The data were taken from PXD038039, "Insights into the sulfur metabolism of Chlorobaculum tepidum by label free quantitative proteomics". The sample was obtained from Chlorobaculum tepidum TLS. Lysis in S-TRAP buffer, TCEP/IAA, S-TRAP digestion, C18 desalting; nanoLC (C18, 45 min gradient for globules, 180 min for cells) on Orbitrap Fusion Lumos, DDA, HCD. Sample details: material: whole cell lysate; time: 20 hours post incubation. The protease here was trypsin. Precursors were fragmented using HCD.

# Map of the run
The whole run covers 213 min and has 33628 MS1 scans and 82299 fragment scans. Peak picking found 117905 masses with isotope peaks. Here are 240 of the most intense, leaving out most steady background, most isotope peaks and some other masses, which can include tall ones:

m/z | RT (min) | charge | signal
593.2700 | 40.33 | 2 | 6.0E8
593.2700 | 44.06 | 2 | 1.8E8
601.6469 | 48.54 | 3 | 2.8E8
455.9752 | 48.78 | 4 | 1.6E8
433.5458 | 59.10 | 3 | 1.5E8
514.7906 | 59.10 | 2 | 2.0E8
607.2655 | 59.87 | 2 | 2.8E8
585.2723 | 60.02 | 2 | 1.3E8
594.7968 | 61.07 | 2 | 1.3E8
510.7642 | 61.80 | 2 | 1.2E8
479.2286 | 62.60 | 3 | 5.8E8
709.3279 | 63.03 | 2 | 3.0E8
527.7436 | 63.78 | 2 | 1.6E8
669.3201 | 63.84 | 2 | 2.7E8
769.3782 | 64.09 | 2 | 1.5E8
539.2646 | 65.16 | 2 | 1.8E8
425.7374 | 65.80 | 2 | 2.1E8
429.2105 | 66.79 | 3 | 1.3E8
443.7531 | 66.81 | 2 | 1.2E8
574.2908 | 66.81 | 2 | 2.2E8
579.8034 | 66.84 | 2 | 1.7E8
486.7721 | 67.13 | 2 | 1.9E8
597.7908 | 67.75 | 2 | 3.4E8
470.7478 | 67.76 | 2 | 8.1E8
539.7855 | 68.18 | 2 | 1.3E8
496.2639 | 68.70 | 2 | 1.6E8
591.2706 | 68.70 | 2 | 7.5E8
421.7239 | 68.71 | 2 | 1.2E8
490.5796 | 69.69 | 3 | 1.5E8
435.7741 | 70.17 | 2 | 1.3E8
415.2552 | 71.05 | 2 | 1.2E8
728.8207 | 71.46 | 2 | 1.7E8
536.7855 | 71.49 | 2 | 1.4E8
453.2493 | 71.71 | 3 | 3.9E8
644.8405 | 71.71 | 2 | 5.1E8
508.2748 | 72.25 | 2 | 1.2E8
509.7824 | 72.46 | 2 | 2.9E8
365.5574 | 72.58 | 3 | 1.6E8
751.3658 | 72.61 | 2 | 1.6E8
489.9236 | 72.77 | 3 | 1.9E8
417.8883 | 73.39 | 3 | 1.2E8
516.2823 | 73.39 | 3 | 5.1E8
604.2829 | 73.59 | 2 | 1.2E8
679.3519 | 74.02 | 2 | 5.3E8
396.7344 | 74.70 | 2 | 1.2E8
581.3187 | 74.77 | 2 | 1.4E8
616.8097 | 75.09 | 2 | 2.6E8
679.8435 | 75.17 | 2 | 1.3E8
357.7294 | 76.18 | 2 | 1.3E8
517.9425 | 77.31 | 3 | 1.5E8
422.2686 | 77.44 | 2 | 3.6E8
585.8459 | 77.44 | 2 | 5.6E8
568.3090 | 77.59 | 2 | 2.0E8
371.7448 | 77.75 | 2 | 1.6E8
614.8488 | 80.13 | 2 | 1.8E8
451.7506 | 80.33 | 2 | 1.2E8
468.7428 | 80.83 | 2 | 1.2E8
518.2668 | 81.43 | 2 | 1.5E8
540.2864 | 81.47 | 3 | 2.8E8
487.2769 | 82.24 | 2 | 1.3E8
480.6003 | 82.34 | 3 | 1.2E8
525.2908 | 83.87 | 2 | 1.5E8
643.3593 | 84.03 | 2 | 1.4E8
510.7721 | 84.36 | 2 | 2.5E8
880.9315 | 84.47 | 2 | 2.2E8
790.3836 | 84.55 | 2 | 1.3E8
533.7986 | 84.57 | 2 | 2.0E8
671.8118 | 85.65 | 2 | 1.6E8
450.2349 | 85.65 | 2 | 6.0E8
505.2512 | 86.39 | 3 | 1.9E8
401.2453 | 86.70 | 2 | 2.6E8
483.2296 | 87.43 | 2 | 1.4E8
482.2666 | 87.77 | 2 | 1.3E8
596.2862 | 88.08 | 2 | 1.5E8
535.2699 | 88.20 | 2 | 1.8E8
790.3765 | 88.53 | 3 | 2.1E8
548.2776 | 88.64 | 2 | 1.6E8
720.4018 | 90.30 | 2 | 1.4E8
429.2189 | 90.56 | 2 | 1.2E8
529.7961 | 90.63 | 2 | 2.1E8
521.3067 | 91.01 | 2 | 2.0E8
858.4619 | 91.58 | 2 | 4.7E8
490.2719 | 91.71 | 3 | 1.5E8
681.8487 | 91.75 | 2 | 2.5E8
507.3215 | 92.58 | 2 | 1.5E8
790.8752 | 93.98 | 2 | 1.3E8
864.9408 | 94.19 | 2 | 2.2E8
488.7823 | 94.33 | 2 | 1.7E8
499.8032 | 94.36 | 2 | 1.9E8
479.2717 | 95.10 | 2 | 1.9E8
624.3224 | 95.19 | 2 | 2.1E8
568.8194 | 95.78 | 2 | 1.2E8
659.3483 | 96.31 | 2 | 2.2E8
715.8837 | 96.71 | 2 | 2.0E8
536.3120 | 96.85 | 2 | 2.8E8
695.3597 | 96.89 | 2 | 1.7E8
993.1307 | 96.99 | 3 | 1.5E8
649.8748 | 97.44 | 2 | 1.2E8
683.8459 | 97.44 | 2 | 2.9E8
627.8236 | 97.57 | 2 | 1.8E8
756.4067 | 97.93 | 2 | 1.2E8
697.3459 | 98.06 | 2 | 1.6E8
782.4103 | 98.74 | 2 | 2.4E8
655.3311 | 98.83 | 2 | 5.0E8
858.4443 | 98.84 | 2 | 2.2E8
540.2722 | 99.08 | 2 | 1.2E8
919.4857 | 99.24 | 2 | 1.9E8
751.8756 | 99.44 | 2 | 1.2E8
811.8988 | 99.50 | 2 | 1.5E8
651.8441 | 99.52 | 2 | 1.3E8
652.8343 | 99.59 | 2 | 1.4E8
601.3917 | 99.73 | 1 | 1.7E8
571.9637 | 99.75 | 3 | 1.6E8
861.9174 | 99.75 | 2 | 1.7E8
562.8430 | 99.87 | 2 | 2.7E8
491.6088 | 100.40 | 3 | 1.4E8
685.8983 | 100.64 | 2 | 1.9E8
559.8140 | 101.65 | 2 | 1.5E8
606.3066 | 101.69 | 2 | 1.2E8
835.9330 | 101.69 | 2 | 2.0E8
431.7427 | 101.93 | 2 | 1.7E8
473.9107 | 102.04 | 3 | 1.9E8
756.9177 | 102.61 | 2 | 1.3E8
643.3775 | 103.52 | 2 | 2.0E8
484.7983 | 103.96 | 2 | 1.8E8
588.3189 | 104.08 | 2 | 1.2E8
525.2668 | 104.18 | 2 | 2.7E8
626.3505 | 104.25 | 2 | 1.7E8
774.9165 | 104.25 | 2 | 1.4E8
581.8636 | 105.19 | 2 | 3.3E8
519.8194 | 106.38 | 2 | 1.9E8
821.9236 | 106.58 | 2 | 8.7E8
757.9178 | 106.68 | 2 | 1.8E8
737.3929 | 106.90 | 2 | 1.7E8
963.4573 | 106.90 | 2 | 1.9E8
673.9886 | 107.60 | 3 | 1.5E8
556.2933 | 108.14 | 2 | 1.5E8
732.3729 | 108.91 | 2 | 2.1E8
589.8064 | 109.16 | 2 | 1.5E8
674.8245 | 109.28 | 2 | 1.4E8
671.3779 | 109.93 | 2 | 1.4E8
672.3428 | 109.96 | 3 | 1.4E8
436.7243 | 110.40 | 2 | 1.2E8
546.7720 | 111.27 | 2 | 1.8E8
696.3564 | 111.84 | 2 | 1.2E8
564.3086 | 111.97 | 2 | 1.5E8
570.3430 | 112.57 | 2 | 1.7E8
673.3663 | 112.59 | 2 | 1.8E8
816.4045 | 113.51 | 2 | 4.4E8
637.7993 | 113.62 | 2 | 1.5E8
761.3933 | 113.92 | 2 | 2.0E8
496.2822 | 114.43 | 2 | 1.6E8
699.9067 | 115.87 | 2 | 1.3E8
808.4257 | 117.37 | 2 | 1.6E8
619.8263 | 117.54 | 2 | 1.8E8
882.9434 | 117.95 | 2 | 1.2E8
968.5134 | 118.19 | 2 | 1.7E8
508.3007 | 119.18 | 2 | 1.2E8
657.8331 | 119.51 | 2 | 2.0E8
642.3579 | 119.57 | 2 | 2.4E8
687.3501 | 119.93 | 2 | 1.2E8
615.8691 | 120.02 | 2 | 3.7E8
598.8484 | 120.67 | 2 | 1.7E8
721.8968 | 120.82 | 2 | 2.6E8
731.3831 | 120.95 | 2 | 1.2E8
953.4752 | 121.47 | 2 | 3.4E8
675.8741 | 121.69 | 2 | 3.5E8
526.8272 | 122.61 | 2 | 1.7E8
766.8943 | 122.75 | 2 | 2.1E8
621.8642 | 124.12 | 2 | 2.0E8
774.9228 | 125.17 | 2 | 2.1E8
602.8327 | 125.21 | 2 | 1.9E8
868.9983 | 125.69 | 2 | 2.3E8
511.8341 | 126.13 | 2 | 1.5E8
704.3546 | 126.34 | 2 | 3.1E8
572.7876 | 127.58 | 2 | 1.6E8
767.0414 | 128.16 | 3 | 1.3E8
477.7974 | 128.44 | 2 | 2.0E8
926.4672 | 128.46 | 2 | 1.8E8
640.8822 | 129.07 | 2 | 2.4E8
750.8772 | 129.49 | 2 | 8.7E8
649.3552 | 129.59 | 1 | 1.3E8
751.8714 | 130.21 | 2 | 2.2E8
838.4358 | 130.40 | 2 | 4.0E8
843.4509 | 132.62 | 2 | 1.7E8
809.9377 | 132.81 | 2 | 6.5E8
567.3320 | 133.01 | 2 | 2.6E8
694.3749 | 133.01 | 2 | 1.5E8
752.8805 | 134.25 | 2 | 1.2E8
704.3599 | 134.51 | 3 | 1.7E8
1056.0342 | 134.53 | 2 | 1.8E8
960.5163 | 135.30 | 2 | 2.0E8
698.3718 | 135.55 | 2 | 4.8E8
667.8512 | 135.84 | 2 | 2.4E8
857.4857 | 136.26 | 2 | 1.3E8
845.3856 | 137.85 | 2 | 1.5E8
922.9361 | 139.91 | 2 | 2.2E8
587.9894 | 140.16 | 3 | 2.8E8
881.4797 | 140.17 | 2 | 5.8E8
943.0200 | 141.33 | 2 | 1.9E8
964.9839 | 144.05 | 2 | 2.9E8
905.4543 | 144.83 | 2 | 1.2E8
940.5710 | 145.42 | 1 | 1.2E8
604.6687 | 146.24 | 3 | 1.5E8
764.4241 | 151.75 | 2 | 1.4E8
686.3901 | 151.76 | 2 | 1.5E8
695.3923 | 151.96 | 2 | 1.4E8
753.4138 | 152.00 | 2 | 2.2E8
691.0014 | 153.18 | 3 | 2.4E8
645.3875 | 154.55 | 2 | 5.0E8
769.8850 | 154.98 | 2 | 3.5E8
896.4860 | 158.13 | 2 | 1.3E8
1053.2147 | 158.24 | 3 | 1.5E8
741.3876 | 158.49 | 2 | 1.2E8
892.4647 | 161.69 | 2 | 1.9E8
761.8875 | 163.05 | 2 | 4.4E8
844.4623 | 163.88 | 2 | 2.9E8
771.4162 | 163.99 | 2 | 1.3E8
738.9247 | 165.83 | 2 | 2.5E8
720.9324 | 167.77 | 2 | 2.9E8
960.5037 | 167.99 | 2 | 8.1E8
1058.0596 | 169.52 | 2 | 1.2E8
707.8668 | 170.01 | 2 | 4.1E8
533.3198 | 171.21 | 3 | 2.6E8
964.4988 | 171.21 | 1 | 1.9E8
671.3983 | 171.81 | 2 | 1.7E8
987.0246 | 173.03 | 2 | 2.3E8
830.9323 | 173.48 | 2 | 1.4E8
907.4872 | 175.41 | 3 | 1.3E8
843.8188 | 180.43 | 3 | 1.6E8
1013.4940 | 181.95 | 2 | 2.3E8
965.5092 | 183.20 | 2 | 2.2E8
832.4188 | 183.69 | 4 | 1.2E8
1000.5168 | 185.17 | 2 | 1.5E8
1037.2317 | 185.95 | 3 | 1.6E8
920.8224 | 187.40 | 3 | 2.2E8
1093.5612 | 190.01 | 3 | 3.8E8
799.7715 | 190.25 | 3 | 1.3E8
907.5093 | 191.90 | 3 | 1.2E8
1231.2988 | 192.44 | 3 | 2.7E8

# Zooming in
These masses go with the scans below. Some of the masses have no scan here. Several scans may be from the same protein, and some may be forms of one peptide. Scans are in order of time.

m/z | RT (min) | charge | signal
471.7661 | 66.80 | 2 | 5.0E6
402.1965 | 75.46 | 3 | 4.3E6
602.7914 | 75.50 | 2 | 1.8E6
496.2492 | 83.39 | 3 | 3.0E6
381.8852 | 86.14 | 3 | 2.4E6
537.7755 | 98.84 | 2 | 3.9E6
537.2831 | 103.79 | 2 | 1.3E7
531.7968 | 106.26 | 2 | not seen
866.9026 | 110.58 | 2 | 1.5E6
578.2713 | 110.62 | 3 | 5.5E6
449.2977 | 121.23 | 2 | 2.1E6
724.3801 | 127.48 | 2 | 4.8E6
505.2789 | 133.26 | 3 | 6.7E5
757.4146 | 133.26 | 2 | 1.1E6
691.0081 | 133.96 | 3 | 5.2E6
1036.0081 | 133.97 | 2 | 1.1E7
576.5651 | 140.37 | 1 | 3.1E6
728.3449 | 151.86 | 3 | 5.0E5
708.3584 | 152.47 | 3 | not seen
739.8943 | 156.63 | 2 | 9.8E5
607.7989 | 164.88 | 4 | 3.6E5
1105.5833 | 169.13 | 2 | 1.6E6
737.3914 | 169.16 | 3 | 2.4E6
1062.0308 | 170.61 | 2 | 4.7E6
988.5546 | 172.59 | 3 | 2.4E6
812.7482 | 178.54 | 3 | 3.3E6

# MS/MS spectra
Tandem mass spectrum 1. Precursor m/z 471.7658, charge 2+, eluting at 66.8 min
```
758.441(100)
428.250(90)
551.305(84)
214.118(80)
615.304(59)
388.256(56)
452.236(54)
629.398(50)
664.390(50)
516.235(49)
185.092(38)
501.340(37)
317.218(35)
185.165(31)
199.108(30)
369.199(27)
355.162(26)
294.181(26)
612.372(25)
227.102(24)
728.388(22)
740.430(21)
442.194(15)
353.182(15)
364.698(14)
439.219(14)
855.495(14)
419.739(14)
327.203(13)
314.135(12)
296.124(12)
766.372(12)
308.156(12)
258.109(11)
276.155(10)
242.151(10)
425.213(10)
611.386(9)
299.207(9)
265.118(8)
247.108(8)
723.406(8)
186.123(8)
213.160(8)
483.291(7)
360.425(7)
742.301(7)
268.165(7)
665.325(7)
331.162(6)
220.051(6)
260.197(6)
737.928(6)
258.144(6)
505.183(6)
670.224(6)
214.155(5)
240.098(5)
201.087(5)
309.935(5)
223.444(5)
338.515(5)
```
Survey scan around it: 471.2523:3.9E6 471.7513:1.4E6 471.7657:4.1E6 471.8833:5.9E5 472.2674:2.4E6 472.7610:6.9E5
Matched peaks: {"260.197": "y(2)", "317.218": "y(3)", "388.256": "y(4)", "501.340": "y(5)", "629.398": "y(6)", "758.441": "y(7)", "855.495": "y(8)", "428.250": "y(8)++", "185.092": "b(2)", "314.135": "b(3)", "442.194": "b(4)", "299.207": "y(3)-H2O", "612.372": "y(6)-NH3", "740.430": "y(7)-H2O", "419.739": "y(8)-NH3++", "296.124": "b(3)-H2O", "665.325": "b(7)-H2O", "242.151": "internal-IAG", "355.162": "internal-PEQ"}
Assignment: SPEQIAGLK (prob. 99%)

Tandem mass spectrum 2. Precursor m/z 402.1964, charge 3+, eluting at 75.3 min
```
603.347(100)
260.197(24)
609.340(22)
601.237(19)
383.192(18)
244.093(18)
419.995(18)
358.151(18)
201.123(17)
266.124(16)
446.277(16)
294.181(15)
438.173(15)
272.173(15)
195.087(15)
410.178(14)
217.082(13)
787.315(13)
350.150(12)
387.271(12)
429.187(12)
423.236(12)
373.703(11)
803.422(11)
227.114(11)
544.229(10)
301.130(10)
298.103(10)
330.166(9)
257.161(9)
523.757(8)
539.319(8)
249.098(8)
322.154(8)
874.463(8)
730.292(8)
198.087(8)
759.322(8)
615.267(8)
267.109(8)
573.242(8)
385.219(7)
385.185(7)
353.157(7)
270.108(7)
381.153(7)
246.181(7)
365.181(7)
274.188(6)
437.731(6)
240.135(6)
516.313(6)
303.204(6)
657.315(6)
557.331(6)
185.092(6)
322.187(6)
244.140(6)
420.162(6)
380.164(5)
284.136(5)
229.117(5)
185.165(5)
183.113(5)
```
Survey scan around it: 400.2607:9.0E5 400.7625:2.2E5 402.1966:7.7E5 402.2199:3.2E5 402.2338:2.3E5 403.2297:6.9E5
Matched peaks: {"260.197": "y(2)", "446.277": "y(3)", "609.340": "y(4)", "373.703": "y(5)++", "803.422": "y(6)", "874.463": "y(7)", "437.731": "y(7)++", "523.757": "y(9)++", "198.087": "b(3)-H2O"}
Assignment: SAGDAGHYWLK (prob. 99%)

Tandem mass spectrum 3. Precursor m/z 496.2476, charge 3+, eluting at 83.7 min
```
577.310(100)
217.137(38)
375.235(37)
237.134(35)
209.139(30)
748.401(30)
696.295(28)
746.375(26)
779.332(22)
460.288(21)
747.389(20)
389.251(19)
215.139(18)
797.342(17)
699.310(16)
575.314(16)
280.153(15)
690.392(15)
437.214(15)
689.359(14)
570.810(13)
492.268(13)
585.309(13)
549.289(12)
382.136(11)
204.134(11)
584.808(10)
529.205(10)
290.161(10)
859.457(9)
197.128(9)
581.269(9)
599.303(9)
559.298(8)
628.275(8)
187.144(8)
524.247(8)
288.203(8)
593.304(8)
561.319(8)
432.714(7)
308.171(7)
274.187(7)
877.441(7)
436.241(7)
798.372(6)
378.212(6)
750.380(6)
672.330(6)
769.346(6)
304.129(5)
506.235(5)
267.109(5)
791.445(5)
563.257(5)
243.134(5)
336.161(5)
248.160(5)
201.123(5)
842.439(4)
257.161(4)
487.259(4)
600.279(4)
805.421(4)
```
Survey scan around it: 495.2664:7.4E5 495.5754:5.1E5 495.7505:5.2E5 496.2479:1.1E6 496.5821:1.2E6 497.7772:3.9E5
Matched peaks: {"288.203": "y(2)", "389.251": "y(3)", "460.288": "y(4)", "575.314": "y(5)", "689.359": "y(6)", "859.457": "y(8)", "529.205": "b(4)", "628.275": "b(5)", "699.310": "b(6)", "798.372": "b(7)", "672.330": "y(6)-NH3", "842.439": "y(8)-NH3", "600.279": "a(5)"}
Assignment: FDEHVAVNDATLR (prob. 99%)

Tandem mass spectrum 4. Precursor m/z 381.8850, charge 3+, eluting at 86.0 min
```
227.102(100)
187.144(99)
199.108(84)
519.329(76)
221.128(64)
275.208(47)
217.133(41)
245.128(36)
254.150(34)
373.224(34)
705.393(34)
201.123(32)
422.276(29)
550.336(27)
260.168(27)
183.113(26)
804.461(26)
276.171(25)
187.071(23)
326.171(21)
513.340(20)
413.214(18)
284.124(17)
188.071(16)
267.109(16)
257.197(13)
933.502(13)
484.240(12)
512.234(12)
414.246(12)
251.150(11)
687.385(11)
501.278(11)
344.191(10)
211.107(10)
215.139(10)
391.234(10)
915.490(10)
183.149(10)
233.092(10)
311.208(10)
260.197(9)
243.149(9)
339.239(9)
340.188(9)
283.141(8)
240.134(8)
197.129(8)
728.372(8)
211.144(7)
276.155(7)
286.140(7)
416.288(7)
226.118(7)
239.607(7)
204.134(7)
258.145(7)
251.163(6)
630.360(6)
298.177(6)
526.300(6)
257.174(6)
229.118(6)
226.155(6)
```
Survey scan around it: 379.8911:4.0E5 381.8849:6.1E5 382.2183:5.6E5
Matched peaks: {"275.208": "y(2)", "422.276": "y(3)", "519.329": "y(4)", "260.168": "y(4)++", "705.393": "y(6)", "804.461": "y(7)", "933.502": "y(8)", "211.144": "b(2)", "340.188": "b(3)", "257.197": "y(2)-H2O", "630.360": "y(5)-H2O", "687.385": "y(6)-H2O", "344.191": "y(6)-H2O++", "915.490": "y(8)-H2O", "183.149": "a(2)", "284.124": "internal-GEP", "286.140": "internal-EVG", "326.171": "internal-PEV", "373.224": "internal-PFK", "512.234": "internal-PEVGE"}
Assignment: LPEVGEPFKK (prob. 99%)

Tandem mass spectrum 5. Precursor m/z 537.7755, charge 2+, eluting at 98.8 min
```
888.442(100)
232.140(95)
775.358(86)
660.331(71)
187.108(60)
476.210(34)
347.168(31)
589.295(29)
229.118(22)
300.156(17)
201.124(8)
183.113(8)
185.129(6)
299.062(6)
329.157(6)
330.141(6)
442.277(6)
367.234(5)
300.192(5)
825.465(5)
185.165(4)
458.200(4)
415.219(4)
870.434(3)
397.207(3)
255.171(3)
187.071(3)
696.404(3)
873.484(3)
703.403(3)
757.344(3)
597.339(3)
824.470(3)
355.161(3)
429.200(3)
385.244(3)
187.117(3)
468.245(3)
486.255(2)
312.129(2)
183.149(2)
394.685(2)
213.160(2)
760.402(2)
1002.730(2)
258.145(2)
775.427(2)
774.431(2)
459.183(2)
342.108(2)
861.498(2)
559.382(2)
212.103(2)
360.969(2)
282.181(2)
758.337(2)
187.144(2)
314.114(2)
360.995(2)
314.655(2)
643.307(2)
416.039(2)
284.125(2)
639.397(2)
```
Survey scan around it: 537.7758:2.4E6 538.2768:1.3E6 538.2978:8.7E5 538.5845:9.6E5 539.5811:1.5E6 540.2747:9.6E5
Matched peaks: {"232.140": "y(2)", "347.168": "y(3)", "476.210": "y(4)", "589.295": "y(5)", "660.331": "y(6)", "775.358": "y(7)", "888.442": "y(8)", "187.108": "b(2)", "300.192": "b(3)", "415.219": "b(4)", "486.255": "b(5)", "329.157": "y(3)-H2O", "330.141": "y(3)-NH3", "458.200": "y(4)-H2O", "459.183": "y(4)-NH3", "643.307": "y(6)-NH3", "757.344": "y(7)-H2O", "758.337": "y(7)-NH3", "870.434": "y(8)-H2O", "282.181": "b(3)-H2O", "397.207": "b(4)-H2O", "468.245": "b(5)-H2O", "185.129": "internal-AL", "185.165": "internal-VL-CO", "187.071": "internal-DA", "201.124": "internal-LD-CO", "213.160": "internal-VL", "229.118": "internal-LD", "300.156": "internal-LDA", "429.200": "internal-DALE"}
Assignment: SVLDALEN[Deamidated]GR (prob. 99%)

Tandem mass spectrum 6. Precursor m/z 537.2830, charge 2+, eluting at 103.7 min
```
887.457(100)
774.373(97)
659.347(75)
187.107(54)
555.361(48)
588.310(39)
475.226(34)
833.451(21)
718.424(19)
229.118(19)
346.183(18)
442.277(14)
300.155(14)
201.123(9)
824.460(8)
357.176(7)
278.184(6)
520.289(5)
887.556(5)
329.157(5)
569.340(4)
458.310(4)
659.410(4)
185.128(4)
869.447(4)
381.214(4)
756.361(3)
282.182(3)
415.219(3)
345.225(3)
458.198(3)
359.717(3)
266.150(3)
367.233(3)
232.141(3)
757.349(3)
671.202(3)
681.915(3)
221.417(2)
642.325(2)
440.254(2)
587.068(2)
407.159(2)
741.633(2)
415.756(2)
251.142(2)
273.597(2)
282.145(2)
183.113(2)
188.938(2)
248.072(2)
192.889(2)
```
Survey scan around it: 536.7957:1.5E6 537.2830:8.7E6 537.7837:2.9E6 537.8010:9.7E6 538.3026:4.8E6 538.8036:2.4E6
Against scan 5, this peptide measures about 0.98 Da lighter. The peaks in common include scan 5's b(2), b(4) and y(2). Moved by the same mass: scan 5's y(3) to 346.183, y(4) to 475.226, y(5) to 588.310, y(6) to 659.347, y(7) to 774.373.
Matched peaks: {"232.141": "y(2)", "346.183": "y(3)", "475.226": "y(4)", "588.310": "y(5)", "659.347": "y(6)", "774.373": "y(7)", "887.457": "y(8)", "187.107": "b(2)", "415.219": "b(4)", "329.157": "y(3)-NH3", "458.198": "y(4)-NH3", "642.325": "y(6)-NH3", "756.361": "y(7)-H2O", "757.349": "y(7)-NH3", "869.447": "y(8)-H2O", "282.182": "b(3)-H2O", "185.128": "internal-AL", "201.123": "internal-LD-CO", "229.118": "internal-LD", "300.155": "internal-LDA"}
Assignment: SVLDALENGR (prob. 99%)
Looks chimeric with: AGLDYPIAVR, 2+, precursor 537.80. Ions: y(3) 345.225, b(4) 357.176, y(4) 458.310, y(5) 555.361, y(6) 718.424, y(7) 833.451

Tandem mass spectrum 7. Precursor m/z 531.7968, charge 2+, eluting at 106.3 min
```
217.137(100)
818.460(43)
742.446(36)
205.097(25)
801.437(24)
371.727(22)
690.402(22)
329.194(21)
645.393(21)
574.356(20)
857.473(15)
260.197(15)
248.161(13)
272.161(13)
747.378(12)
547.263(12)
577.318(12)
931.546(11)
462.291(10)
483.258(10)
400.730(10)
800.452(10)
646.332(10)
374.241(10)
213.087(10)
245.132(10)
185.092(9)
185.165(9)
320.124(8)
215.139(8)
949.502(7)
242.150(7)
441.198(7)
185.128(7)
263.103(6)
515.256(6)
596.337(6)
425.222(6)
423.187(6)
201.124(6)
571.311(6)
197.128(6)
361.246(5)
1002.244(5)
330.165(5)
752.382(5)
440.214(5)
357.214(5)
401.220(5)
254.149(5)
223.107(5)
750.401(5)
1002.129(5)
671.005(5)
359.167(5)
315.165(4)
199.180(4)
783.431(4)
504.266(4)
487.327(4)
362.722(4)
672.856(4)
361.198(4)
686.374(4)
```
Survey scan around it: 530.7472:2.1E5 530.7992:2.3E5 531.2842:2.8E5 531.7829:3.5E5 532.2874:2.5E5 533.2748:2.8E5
Matched peaks: {"248.161": "y(2)", "361.246": "y(3)", "462.291": "y(4)", "577.318": "y(5)", "690.402": "y(6)", "818.460": "y(7)", "931.546": "y(8)", "245.132": "b(2)", "800.452": "y(7)-H2O", "801.437": "y(7)-NH3", "400.730": "y(7)-H2O++", "401.220": "y(7)-NH3++", "217.137": "a(2)", "330.165": "internal-LDT"}
Assignment: MIQLDTLTK (prob. 99%)
Looks chimeric with: GFDPASLNIK, 2+, precursor 531.28. Ions: b(2) 205.097, y(2) 260.197, b(3) 320.124, y(3) 374.241, y(4) 487.327, y(5) 574.356, y(6) 645.393, y(7) 742.446, y(8) 857.473

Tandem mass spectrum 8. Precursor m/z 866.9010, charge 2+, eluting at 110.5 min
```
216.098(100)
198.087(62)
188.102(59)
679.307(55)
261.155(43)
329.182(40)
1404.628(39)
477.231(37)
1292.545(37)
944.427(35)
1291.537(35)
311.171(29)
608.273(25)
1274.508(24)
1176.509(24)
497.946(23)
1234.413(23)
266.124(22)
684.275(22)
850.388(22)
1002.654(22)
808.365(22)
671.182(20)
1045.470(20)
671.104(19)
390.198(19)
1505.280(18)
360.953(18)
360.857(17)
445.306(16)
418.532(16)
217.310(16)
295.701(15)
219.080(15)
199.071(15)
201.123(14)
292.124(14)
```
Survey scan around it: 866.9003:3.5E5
Matched peaks: {"261.155": "y(3)", "390.198": "y(4)", "477.231": "y(5)", "608.273": "y(6)", "679.307": "y(7)", "944.427": "y(9)", "1045.470": "y(10)", "1176.509": "y(11)", "1291.537": "y(12)", "1404.628": "y(13)", "216.098": "b(2)", "329.182": "b(3)", "1274.508": "y(12)-NH3", "198.087": "b(2)-H2O", "199.071": "b(2)-NH3", "311.171": "b(3)-H2O", "188.102": "a(2)", "219.080": "internal-MS", "266.124": "internal-HQ", "1292.545": "y(12) iso1"}
Assignment: NTLLDMTHQAMSEGGK (prob. 99%)

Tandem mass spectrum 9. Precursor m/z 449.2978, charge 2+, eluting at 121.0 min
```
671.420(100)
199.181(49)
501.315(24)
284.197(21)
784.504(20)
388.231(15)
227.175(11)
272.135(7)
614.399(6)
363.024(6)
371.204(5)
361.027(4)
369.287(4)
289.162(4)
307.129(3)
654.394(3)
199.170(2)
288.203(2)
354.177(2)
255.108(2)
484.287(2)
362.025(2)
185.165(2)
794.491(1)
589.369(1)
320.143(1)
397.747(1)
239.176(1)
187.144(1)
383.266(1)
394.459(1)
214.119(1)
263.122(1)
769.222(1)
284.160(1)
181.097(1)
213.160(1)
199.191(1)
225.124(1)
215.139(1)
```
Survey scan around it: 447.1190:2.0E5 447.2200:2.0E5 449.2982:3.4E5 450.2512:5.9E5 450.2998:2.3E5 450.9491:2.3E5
Matched peaks: {"289.162": "y(2)", "388.231": "y(3)", "501.315": "y(4)", "614.399": "y(5)", "671.420": "y(6)", "784.504": "y(7)", "227.175": "b(2)", "284.197": "b(3)", "272.135": "y(2)-NH3", "371.204": "y(3)-NH3", "484.287": "y(4)-NH3", "654.394": "y(6)-NH3", "199.181": "a(2)", "185.165": "internal-IV-CO", "213.160": "internal-IV", "214.119": "internal-VN", "383.266": "internal-GLIV"}
Assignment: LLGLIVNR (prob. 99%)

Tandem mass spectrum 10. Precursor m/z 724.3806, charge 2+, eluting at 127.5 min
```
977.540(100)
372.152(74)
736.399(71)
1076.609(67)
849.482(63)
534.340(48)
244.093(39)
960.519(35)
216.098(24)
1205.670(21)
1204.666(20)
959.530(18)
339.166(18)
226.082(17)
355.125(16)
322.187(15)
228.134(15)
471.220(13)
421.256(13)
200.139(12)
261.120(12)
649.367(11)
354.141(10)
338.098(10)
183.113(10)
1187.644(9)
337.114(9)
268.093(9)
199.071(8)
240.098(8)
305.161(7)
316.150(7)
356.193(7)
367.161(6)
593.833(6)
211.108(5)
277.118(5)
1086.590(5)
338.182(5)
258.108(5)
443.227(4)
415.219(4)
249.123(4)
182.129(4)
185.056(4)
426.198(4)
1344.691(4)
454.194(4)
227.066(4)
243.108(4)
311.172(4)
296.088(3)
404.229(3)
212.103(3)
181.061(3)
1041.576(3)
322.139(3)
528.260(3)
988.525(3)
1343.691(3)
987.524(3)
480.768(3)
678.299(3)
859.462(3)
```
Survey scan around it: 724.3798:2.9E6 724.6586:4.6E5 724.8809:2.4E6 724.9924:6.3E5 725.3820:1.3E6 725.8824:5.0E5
Matched peaks: {"322.187": "y(2)", "421.256": "y(3)", "534.340": "y(4)", "649.367": "y(5)", "736.399": "y(6)", "849.482": "y(7)", "977.540": "y(8)", "1076.609": "y(9)", "1204.666": "y(10)", "244.093": "b(2)", "372.152": "b(3)", "471.220": "b(4)", "305.161": "y(2)-NH3", "404.229": "y(3)-NH3", "959.530": "y(8)-H2O", "960.519": "y(8)-NH3", "1187.644": "y(10)-NH3", "593.833": "y(10)-H2O++", "226.082": "b(2)-H2O", "227.066": "b(2)-NH3", "354.141": "b(3)-H2O", "355.125": "b(3)-NH3", "454.194": "b(4)-NH3", "216.098": "a(2)", "443.227": "a(4)", "200.139": "internal-QV-CO", "228.134": "internal-QV", "240.098": "internal-EQ-H2O", "258.108": "internal-EQ", "316.150": "internal-ISD", "356.193": "internal-QVQ", "415.219": "internal-SDIV", "1205.670": "y(10) iso1"}
Assignment: NEQVQISDIVFR (prob. 99%)

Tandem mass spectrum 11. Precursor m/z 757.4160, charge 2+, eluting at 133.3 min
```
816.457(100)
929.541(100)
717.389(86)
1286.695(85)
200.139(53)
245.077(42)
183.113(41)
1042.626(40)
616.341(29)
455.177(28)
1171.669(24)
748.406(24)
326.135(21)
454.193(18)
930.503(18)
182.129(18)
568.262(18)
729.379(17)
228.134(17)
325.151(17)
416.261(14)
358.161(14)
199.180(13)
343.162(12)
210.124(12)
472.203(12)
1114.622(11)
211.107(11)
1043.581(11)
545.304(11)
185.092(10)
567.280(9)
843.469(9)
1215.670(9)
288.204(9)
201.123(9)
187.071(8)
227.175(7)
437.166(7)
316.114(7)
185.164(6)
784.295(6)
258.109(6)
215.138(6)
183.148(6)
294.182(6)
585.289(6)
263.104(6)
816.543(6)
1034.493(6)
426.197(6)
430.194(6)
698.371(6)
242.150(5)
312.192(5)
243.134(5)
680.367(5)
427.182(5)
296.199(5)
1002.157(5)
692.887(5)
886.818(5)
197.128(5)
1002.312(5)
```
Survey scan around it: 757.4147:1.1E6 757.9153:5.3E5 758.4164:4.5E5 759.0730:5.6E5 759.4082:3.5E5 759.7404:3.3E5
Matched peaks: {"288.204": "y(2)", "416.261": "y(3)", "545.304": "y(4)", "616.341": "y(5)", "717.389": "y(6)", "816.457": "y(7)", "929.541": "y(8)", "1042.626": "y(9)", "1171.669": "y(10)", "1286.695": "y(11)", "228.134": "b(2)", "343.162": "b(3)", "472.203": "b(4)", "585.289": "b(5)", "698.371": "b(6)", "210.124": "b(2)-H2O", "211.107": "b(2)-NH3", "325.151": "b(3)-H2O", "326.135": "b(3)-NH3", "454.193": "b(4)-H2O", "455.177": "b(4)-NH3", "567.280": "b(5)-H2O", "568.262": "b(5)-NH3", "680.367": "b(6)-H2O", "200.139": "a(2)", "748.406": "precursor-H2O++", "183.113": "internal-VT-H2O", "199.180": "internal-LL-CO", "201.123": "internal-VT", "215.138": "internal-EL-CO", "227.175": "internal-LL", "242.150": "internal-QL", "243.134": "internal-EL", "245.077": "internal-DE", "258.109": "internal-EQ", "358.161": "internal-DEL", "430.194": "internal-TAEQ"}
Assignment: QVDELLVTAEQLR (prob. 99%)
Looks chimeric with: SPLTALSLQAENLR, 2+, precursor 756.92. Ions: b(2) 185.092, y(7) 843.469, y(8) 930.503, y(9) 1043.581, y(10) 1114.622, y(11) 1215.670

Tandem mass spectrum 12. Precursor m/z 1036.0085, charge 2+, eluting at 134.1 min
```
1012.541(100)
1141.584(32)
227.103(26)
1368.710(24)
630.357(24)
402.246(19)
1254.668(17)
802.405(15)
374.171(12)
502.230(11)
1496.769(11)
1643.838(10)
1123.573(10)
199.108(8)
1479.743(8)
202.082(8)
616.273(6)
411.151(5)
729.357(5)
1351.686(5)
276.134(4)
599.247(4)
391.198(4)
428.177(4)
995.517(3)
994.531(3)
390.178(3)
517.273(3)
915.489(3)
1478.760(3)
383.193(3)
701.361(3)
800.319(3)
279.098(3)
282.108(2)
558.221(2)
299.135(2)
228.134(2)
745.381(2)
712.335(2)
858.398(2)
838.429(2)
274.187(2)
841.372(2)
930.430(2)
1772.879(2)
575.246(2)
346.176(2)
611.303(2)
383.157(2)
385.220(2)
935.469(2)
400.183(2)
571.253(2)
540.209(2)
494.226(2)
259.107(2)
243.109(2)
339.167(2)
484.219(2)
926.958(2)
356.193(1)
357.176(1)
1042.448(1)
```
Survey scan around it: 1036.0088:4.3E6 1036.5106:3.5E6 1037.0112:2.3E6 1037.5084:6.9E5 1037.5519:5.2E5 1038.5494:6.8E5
Matched peaks: {"274.187": "y(2)", "402.246": "y(3)", "517.273": "y(4)", "630.357": "y(5)", "745.381": "y(6)", "802.405": "y(7)", "915.489": "y(8)", "1012.541": "y(9)", "1141.584": "y(10)", "1254.668": "y(11)", "1368.710": "y(12)", "1496.769": "y(13)", "1643.838": "y(14)", "1772.879": "y(15)", "935.469": "y(16)++", "202.082": "b(2)", "299.135": "b(3)", "428.177": "b(4)", "575.246": "b(5)", "930.430": "b(8)", "385.220": "y(3)-NH3", "994.531": "y(9)-H2O", "995.517": "y(9)-NH3", "1123.573": "y(10)-H2O", "1351.686": "y(12)-NH3", "1478.760": "y(13)-H2O", "1479.743": "y(13)-NH3", "926.958": "y(16)-NH3++", "282.108": "b(3)-NH3", "411.151": "b(4)-NH3", "558.221": "b(5)-NH3", "800.319": "b(7)-NH3", "1042.448": "b(9)-NH3", "400.183": "a(4)", "199.108": "internal-PE-CO", "227.103": "internal-PE", "228.134": "internal-NL", "243.109": "internal-QN", "276.134": "internal-FQ", "339.167": "internal-NLE-H2O", "356.193": "internal-QNL", "357.176": "internal-NLE", "374.171": "internal-PEF", "383.193": "internal-PIGD", "390.178": "internal-FQN", "502.230": "internal-PEFQ", "611.303": "internal-PIGDLD", "616.273": "internal-PEFQN", "729.357": "internal-PEFQNL"}
Assignment: SNPEFQNLEPIGDLDQVR (prob. 99%)

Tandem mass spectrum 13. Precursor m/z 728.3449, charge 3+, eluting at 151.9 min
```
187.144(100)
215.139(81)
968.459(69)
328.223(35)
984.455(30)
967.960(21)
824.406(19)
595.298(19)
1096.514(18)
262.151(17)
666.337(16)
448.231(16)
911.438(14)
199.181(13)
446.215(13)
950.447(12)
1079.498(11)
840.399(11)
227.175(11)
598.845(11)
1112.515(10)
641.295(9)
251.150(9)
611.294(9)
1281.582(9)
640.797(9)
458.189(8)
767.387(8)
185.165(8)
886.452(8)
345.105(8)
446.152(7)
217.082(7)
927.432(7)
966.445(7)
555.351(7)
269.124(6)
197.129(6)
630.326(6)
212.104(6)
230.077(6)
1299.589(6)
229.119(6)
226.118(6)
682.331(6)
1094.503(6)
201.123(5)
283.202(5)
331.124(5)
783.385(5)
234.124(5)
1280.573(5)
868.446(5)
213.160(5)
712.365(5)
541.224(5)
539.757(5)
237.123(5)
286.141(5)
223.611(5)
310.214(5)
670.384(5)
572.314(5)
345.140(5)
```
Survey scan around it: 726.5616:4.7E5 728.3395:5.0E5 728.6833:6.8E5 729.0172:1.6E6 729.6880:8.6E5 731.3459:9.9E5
Matched peaks: {"1112.515": "y(10)", "927.432": "y(16)++", "1094.503": "y(10)-H2O"}
Assignment: NTLLDM[Oxidation]THQAMSEGGKNYR with an M+1 precursor (prob. 35%); or N[Deamidated]TLLDM[Oxidation]THQAMSEGGKNYR (prob. 5%)
A deamidated peptide is hard to tell from a heavier isotope of the unmodified one.

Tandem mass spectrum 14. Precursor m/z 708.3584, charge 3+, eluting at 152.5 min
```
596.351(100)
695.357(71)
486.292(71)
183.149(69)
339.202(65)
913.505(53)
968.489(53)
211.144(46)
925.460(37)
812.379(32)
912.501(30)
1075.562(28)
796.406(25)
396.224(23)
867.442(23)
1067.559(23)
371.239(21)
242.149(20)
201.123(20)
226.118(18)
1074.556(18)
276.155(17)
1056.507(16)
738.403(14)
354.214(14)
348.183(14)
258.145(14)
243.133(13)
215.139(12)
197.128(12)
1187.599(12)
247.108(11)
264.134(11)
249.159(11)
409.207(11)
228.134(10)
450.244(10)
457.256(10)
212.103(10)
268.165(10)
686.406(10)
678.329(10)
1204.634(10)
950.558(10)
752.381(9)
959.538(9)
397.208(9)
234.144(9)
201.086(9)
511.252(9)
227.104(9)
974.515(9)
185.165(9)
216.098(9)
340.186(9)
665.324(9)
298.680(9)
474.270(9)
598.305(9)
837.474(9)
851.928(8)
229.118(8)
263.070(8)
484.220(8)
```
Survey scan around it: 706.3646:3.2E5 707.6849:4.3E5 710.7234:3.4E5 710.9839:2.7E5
Matched peaks: {"796.406": "y(15)++"}
Assignment: LFGDVSEELPAAATADELFK (prob. 60%); or EAVQEPFNEQLVVELYSK with an M+1 precursor (prob. 5%)
More than one sequence is compatible with the scan.

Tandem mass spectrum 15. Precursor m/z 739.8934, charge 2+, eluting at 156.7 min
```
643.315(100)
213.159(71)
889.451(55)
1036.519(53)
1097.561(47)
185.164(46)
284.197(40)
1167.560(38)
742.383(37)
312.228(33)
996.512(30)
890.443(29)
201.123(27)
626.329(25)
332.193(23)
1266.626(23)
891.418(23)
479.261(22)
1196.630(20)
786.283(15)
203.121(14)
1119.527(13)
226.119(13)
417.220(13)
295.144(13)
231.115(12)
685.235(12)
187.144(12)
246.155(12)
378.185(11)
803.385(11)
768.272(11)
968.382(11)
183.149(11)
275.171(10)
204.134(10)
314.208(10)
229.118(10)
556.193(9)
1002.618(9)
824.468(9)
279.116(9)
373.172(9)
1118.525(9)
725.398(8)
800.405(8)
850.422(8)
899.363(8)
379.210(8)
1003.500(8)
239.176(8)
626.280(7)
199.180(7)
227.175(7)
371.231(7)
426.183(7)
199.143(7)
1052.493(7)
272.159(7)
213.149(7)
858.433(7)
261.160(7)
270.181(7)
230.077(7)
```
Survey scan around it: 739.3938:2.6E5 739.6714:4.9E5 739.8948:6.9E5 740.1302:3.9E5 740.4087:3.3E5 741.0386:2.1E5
Matched peaks: {"417.220": "y(3)", "643.315": "y(5)", "742.383": "y(6)", "889.451": "y(7)", "1036.519": "y(8)", "1167.560": "y(9)", "1266.626": "y(10)", "213.159": "b(2)", "312.228": "b(3)", "185.164": "a(2)", "199.143": "internal-VV", "203.121": "internal-VM-CO", "231.115": "internal-VM", "279.116": "internal-MF", "295.144": "internal-FF", "378.185": "internal-VMF", "426.183": "internal-MFF"}
Assignment: LVVMFFVPENQR (prob. 99%)
Looks chimeric with: LGIVTGDVVFFGAGK, 2+, precursor 740.41. Ions: y(2) 204.134, y(3) 275.171, b(3) 284.197, y(4) 332.193, y(5) 479.261, y(6) 626.329, y(7) 725.398, y(8) 824.468, y(10) 996.512, y(11) 1097.561, y(12) 1196.630

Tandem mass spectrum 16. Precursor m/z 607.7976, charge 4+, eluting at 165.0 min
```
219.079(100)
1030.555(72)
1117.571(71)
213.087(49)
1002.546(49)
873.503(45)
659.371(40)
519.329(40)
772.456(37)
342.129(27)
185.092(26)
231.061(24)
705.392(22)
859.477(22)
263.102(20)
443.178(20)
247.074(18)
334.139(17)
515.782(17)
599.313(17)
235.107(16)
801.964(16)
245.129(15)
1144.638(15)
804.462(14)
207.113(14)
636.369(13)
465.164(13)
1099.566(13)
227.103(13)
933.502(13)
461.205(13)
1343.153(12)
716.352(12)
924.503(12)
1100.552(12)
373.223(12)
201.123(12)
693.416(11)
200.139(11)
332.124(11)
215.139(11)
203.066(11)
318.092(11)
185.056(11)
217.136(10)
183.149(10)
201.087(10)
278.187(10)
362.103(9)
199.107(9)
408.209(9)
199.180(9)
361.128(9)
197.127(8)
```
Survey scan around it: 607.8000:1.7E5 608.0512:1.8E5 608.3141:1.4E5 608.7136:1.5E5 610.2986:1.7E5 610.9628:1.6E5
Against scan 4, the neutral mass is about 1284.53 Da heavier. Shared peaks include scan 4's y(4), y(6), y(7) and y(8).
Matched peaks: {"519.329": "y(4)", "705.392": "y(6)", "804.462": "y(7)", "933.502": "y(8)", "1030.555": "y(9)", "515.782": "y(9)++", "636.369": "y(11)++", "801.964": "y(14)++", "859.477": "y(15)++", "247.074": "b(2)", "362.103": "b(3)", "924.503": "y(16)-NH3++", "219.079": "a(2)", "318.092": "internal-DDS", "334.139": "internal-DFA", "373.223": "internal-PFK", "465.164": "internal-DDSF"}
Assignment: DMDDSFDFAIKLPEVGEPFKK (prob. 99%)

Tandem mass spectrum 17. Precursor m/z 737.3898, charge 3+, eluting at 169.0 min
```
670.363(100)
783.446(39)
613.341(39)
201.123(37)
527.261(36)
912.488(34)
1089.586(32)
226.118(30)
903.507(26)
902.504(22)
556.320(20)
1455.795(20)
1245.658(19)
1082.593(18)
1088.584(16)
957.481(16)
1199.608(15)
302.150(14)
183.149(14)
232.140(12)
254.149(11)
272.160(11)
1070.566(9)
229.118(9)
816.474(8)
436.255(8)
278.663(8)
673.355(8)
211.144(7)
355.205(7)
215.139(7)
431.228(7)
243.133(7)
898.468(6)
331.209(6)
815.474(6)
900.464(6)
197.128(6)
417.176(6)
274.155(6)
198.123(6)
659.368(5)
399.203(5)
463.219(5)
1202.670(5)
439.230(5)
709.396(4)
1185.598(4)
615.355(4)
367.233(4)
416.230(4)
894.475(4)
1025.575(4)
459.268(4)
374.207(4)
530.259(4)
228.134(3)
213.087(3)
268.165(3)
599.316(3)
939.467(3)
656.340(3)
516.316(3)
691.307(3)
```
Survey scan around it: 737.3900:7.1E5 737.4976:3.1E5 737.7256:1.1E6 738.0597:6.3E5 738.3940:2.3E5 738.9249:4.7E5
Matched peaks: {"232.140": "y(2)", "331.209": "y(3)", "459.268": "y(4)", "556.320": "y(5)", "278.663": "y(5)++", "613.341": "y(6)", "670.363": "y(7)", "783.446": "y(8)", "912.488": "y(9)", "1025.575": "y(10)", "1082.593": "y(11)", "1245.658": "y(12)", "1455.795": "y(14)", "229.118": "b(2)", "530.259": "b(5)", "1185.598": "b(11)", "894.475": "y(9)-H2O", "201.123": "a(2)", "183.149": "internal-IP-CO", "198.123": "internal-PQ-CO", "211.144": "internal-IP", "215.139": "internal-IE-CO", "226.118": "internal-PQ", "228.134": "internal-QV", "243.133": "internal-IE", "268.165": "internal-IPG", "302.150": "internal-PGF", "374.207": "internal-PIY", "399.203": "internal-PGFP", "431.228": "internal-PIYG", "436.255": "internal-PQPI", "463.219": "internal-YGIE", "527.261": "internal-PGFPQ", "599.316": "internal-PQPIY", "656.340": "internal-PQPIYG", "673.355": "internal-PIYGIE"}
Assignment: DIPGFPQPIYGIELGGPQVGR (prob. 99%)
Looks chimeric with: VATLWSSLQQALR, 2+, precursor 736.92. Ions: b(3) 272.160, y(5) 615.355, y(7) 815.474, y(8) 902.504, y(9) 1088.584

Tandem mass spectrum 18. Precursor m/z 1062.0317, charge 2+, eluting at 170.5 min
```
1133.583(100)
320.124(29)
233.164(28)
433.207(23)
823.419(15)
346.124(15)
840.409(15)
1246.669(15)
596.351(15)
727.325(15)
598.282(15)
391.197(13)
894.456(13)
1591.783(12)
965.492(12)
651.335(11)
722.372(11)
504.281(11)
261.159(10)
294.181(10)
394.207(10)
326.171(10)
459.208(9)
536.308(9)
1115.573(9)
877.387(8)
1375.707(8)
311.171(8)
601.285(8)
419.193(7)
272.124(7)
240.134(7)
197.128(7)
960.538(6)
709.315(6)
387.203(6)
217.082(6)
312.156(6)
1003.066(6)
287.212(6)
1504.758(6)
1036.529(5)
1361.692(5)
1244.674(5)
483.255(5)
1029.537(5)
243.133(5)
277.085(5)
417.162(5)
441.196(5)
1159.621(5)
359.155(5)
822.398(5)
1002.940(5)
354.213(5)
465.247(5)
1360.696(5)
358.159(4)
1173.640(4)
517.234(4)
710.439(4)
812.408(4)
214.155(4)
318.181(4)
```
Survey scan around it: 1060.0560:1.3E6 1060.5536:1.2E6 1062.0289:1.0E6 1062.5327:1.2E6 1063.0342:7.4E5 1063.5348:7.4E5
Matched peaks: {"294.181": "y(2)", "536.308": "y(4)", "651.335": "y(5)", "722.372": "y(6)", "823.419": "y(7)", "894.456": "y(8)", "965.492": "y(9)", "1036.529": "y(10)", "1133.583": "y(11)", "1246.669": "y(12)", "1375.707": "y(13)", "1504.758": "y(14)", "1591.783": "y(15)", "261.159": "b(2)", "318.181": "b(3)", "433.207": "b(4)", "877.387": "b(8)", "1115.573": "y(11)-H2O", "233.164": "a(2)", "217.082": "internal-SE", "240.134": "internal-PAA", "243.133": "internal-EL", "272.124": "internal-GDV", "311.171": "internal-PAAA", "320.124": "internal-FGD", "346.124": "internal-SEE", "358.159": "internal-DEL", "359.155": "internal-GDVS", "417.162": "internal-TADE", "419.193": "internal-FGDV", "459.208": "internal-SEEL", "483.255": "internal-PAAATA"}
Assignment: LFGDVSEELPAAATADELFK (prob. 99%)

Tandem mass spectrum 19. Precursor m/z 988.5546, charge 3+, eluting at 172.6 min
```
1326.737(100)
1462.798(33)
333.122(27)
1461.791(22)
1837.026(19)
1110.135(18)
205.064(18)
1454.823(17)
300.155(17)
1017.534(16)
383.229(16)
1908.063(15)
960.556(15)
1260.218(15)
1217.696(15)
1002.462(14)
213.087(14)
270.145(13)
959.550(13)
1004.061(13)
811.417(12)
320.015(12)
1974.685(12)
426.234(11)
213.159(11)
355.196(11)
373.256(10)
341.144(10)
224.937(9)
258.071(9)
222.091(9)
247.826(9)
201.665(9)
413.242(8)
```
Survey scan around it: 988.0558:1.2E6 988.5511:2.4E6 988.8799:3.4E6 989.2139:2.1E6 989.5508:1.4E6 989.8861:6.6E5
Matched peaks: {"1017.534": "y(9)", "1326.737": "y(12)", "1454.823": "y(13)", "1837.026": "y(17)", "1908.063": "y(18)", "1004.061": "y(19)++", "1110.135": "y(21)++", "205.064": "b(2)", "333.122": "b(3)", "1217.696": "b(13)-CH4SO", "213.087": "internal-PD", "213.159": "internal-LV", "300.155": "internal-IDA", "341.144": "internal-AGPD", "413.242": "internal-IDAL"}
Assignment: GM[Oxidation]QIDALLVVAGPDIKPLVLSQNAELSR (prob. 90%)

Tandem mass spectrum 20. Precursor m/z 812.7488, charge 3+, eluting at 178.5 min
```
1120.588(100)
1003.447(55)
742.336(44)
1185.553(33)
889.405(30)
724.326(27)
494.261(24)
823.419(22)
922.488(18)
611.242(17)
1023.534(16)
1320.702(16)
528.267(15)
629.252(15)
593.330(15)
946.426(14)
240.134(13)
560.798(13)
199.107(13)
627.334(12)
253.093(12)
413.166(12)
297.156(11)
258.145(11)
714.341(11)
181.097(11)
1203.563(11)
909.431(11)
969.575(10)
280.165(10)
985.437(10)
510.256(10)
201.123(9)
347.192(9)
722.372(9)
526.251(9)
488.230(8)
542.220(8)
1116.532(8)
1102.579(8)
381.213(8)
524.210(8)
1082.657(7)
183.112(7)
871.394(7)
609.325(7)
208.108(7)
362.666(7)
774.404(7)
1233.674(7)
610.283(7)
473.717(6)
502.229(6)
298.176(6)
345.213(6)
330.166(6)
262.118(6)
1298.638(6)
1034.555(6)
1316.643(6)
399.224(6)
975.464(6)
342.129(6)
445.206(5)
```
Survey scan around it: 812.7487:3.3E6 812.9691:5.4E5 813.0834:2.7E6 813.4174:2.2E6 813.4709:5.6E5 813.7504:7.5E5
Matched peaks: {"347.192": "y(3)", "494.261": "y(4)", "593.330": "y(5)", "722.372": "y(6)", "823.419": "y(7)", "922.488": "y(8)", "1023.534": "y(9)", "1120.588": "y(10)", "560.798": "y(10)++", "1233.674": "y(11)", "1320.702": "y(12)", "253.093": "b(2)", "542.220": "b(5)", "629.252": "b(6)", "742.336": "b(7)", "889.405": "b(8)", "445.206": "b(8)++", "946.426": "b(9)", "473.717": "b(9)++", "1003.447": "b(10)", "502.229": "b(10)++", "1116.532": "b(11)", "1203.563": "b(12)", "1316.643": "b(13)", "258.145": "y(2)-H2O", "330.166": "y(3)-NH3", "1102.579": "y(10)-H2O", "524.210": "b(5)-H2O", "611.242": "b(6)-H2O", "724.326": "b(7)-H2O", "362.666": "b(7)-H2O++", "871.394": "b(8)-H2O", "985.437": "b(10)-H2O", "1185.553": "b(12)-H2O", "1298.638": "b(13)-H2O", "714.341": "a(7)", "181.097": "internal-PT-H2O", "183.112": "internal-SL-H2O", "199.107": "internal-PT", "201.123": "internal-SL", "262.118": "internal-FGG", "280.165": "internal-SLP-H2O", "298.176": "internal-SLP", "399.224": "internal-SLPT", "528.267": "internal-PTVTE", "627.334": "internal-PTVTEV"}
Assignment: HDSTTSLFGGISLPTVTEVFAEK (prob. 99%)

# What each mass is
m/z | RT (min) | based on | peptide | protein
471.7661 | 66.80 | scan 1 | SPEQIAGLK | bchX
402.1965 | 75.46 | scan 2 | SAGDAGHYWLK | PTS system, IIA component (Q8KEQ6)
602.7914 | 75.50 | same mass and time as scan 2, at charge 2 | SAGDAGHYWLK | PTS system, IIA component (Q8KEQ6)
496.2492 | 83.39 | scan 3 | FDEHVAVNDATLR | Nitroreductase family protein (Q8KFI1)
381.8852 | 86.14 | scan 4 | LPEVGEPFKK | bchX
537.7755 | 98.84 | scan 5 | SVLDALEN[Deamidated]GR | PTS system, IIA component (Q8KEQ6)
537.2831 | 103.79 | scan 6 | SVLDALENGR | PTS system, IIA component (Q8KEQ6)
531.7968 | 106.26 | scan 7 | MIQLDTLTK | PTS system, IIA component (Q8KEQ6)
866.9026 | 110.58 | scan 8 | NTLLDMTHQAMSEGGK | PTS system, IIA component (Q8KEQ6)
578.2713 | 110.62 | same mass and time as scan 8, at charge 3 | NTLLDMTHQAMSEGGK | PTS system, IIA component (Q8KEQ6)
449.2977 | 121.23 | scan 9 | LLGLIVNR | bchX
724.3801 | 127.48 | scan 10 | NEQVQISDIVFR | bchX
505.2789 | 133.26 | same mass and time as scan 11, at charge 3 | QVDELLVTAEQLR | Nitroreductase family protein (Q8KFI1)
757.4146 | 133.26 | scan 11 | QVDELLVTAEQLR | Nitroreductase family protein (Q8KFI1)
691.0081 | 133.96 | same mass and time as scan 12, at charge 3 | SNPEFQNLEPIGDLDQVR | PTS system, IIA component (Q8KEQ6)
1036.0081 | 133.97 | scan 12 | SNPEFQNLEPIGDLDQVR | PTS system, IIA component (Q8KEQ6)
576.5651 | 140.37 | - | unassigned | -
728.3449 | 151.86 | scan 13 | NTLLDM[Oxidation]THQAMSEGGKNYR with an M+1 precursor (only a guess) | PTS system, IIA component (Q8KEQ6), if the peptide is right
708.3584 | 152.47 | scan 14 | LFGDVSEELPAAATADELFK (uncertain) | bchX, if the peptide is right
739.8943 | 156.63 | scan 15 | LVVMFFVPENQR | PTS system, IIA component (Q8KEQ6)
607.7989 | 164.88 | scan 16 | DMDDSFDFAIKLPEVGEPFKK | bchX
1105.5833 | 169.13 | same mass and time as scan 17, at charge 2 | DIPGFPQPIYGIELGGPQVGR | bchX
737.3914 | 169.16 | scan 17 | DIPGFPQPIYGIELGGPQVGR | bchX
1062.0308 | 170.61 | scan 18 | LFGDVSEELPAAATADELFK | bchX
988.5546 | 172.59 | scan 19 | GM[Oxidation]QIDALLVVAGPDIKPLVLSQNAELSR | PTS system, IIA component (Q8KEQ6)
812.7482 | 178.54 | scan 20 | HDSTTSLFGGISLPTVTEVFAEK | bchX

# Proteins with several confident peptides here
- Scans 1, 4, 9, 10, 16, 17, 18 and 20: 8 peptides of Chlorophyllide reductase, BchX subunit (bchX, Q8KCJ6). These scans cover residues 62-84, 88-99, 101-121, 206-213, 243-263, 289-308 and 351-359 of its 384 residues. Scan 14 may belong here too.
- Scans 2, 5, 6, 7, 8, 12, 15 and 19: 7 peptides of PTS system, IIA component (CT0629, Q8KEQ6). These scans cover residues 4-13, 100-111, 127-160 and 166-213 of its 271 residues. Scan 13 may belong here too.
- Scans 3 and 11: 2 peptides of Nitroreductase family protein (CT0345, Q8KFI1). These scans cover residues 27-39 and 194-206 of its 209 residues.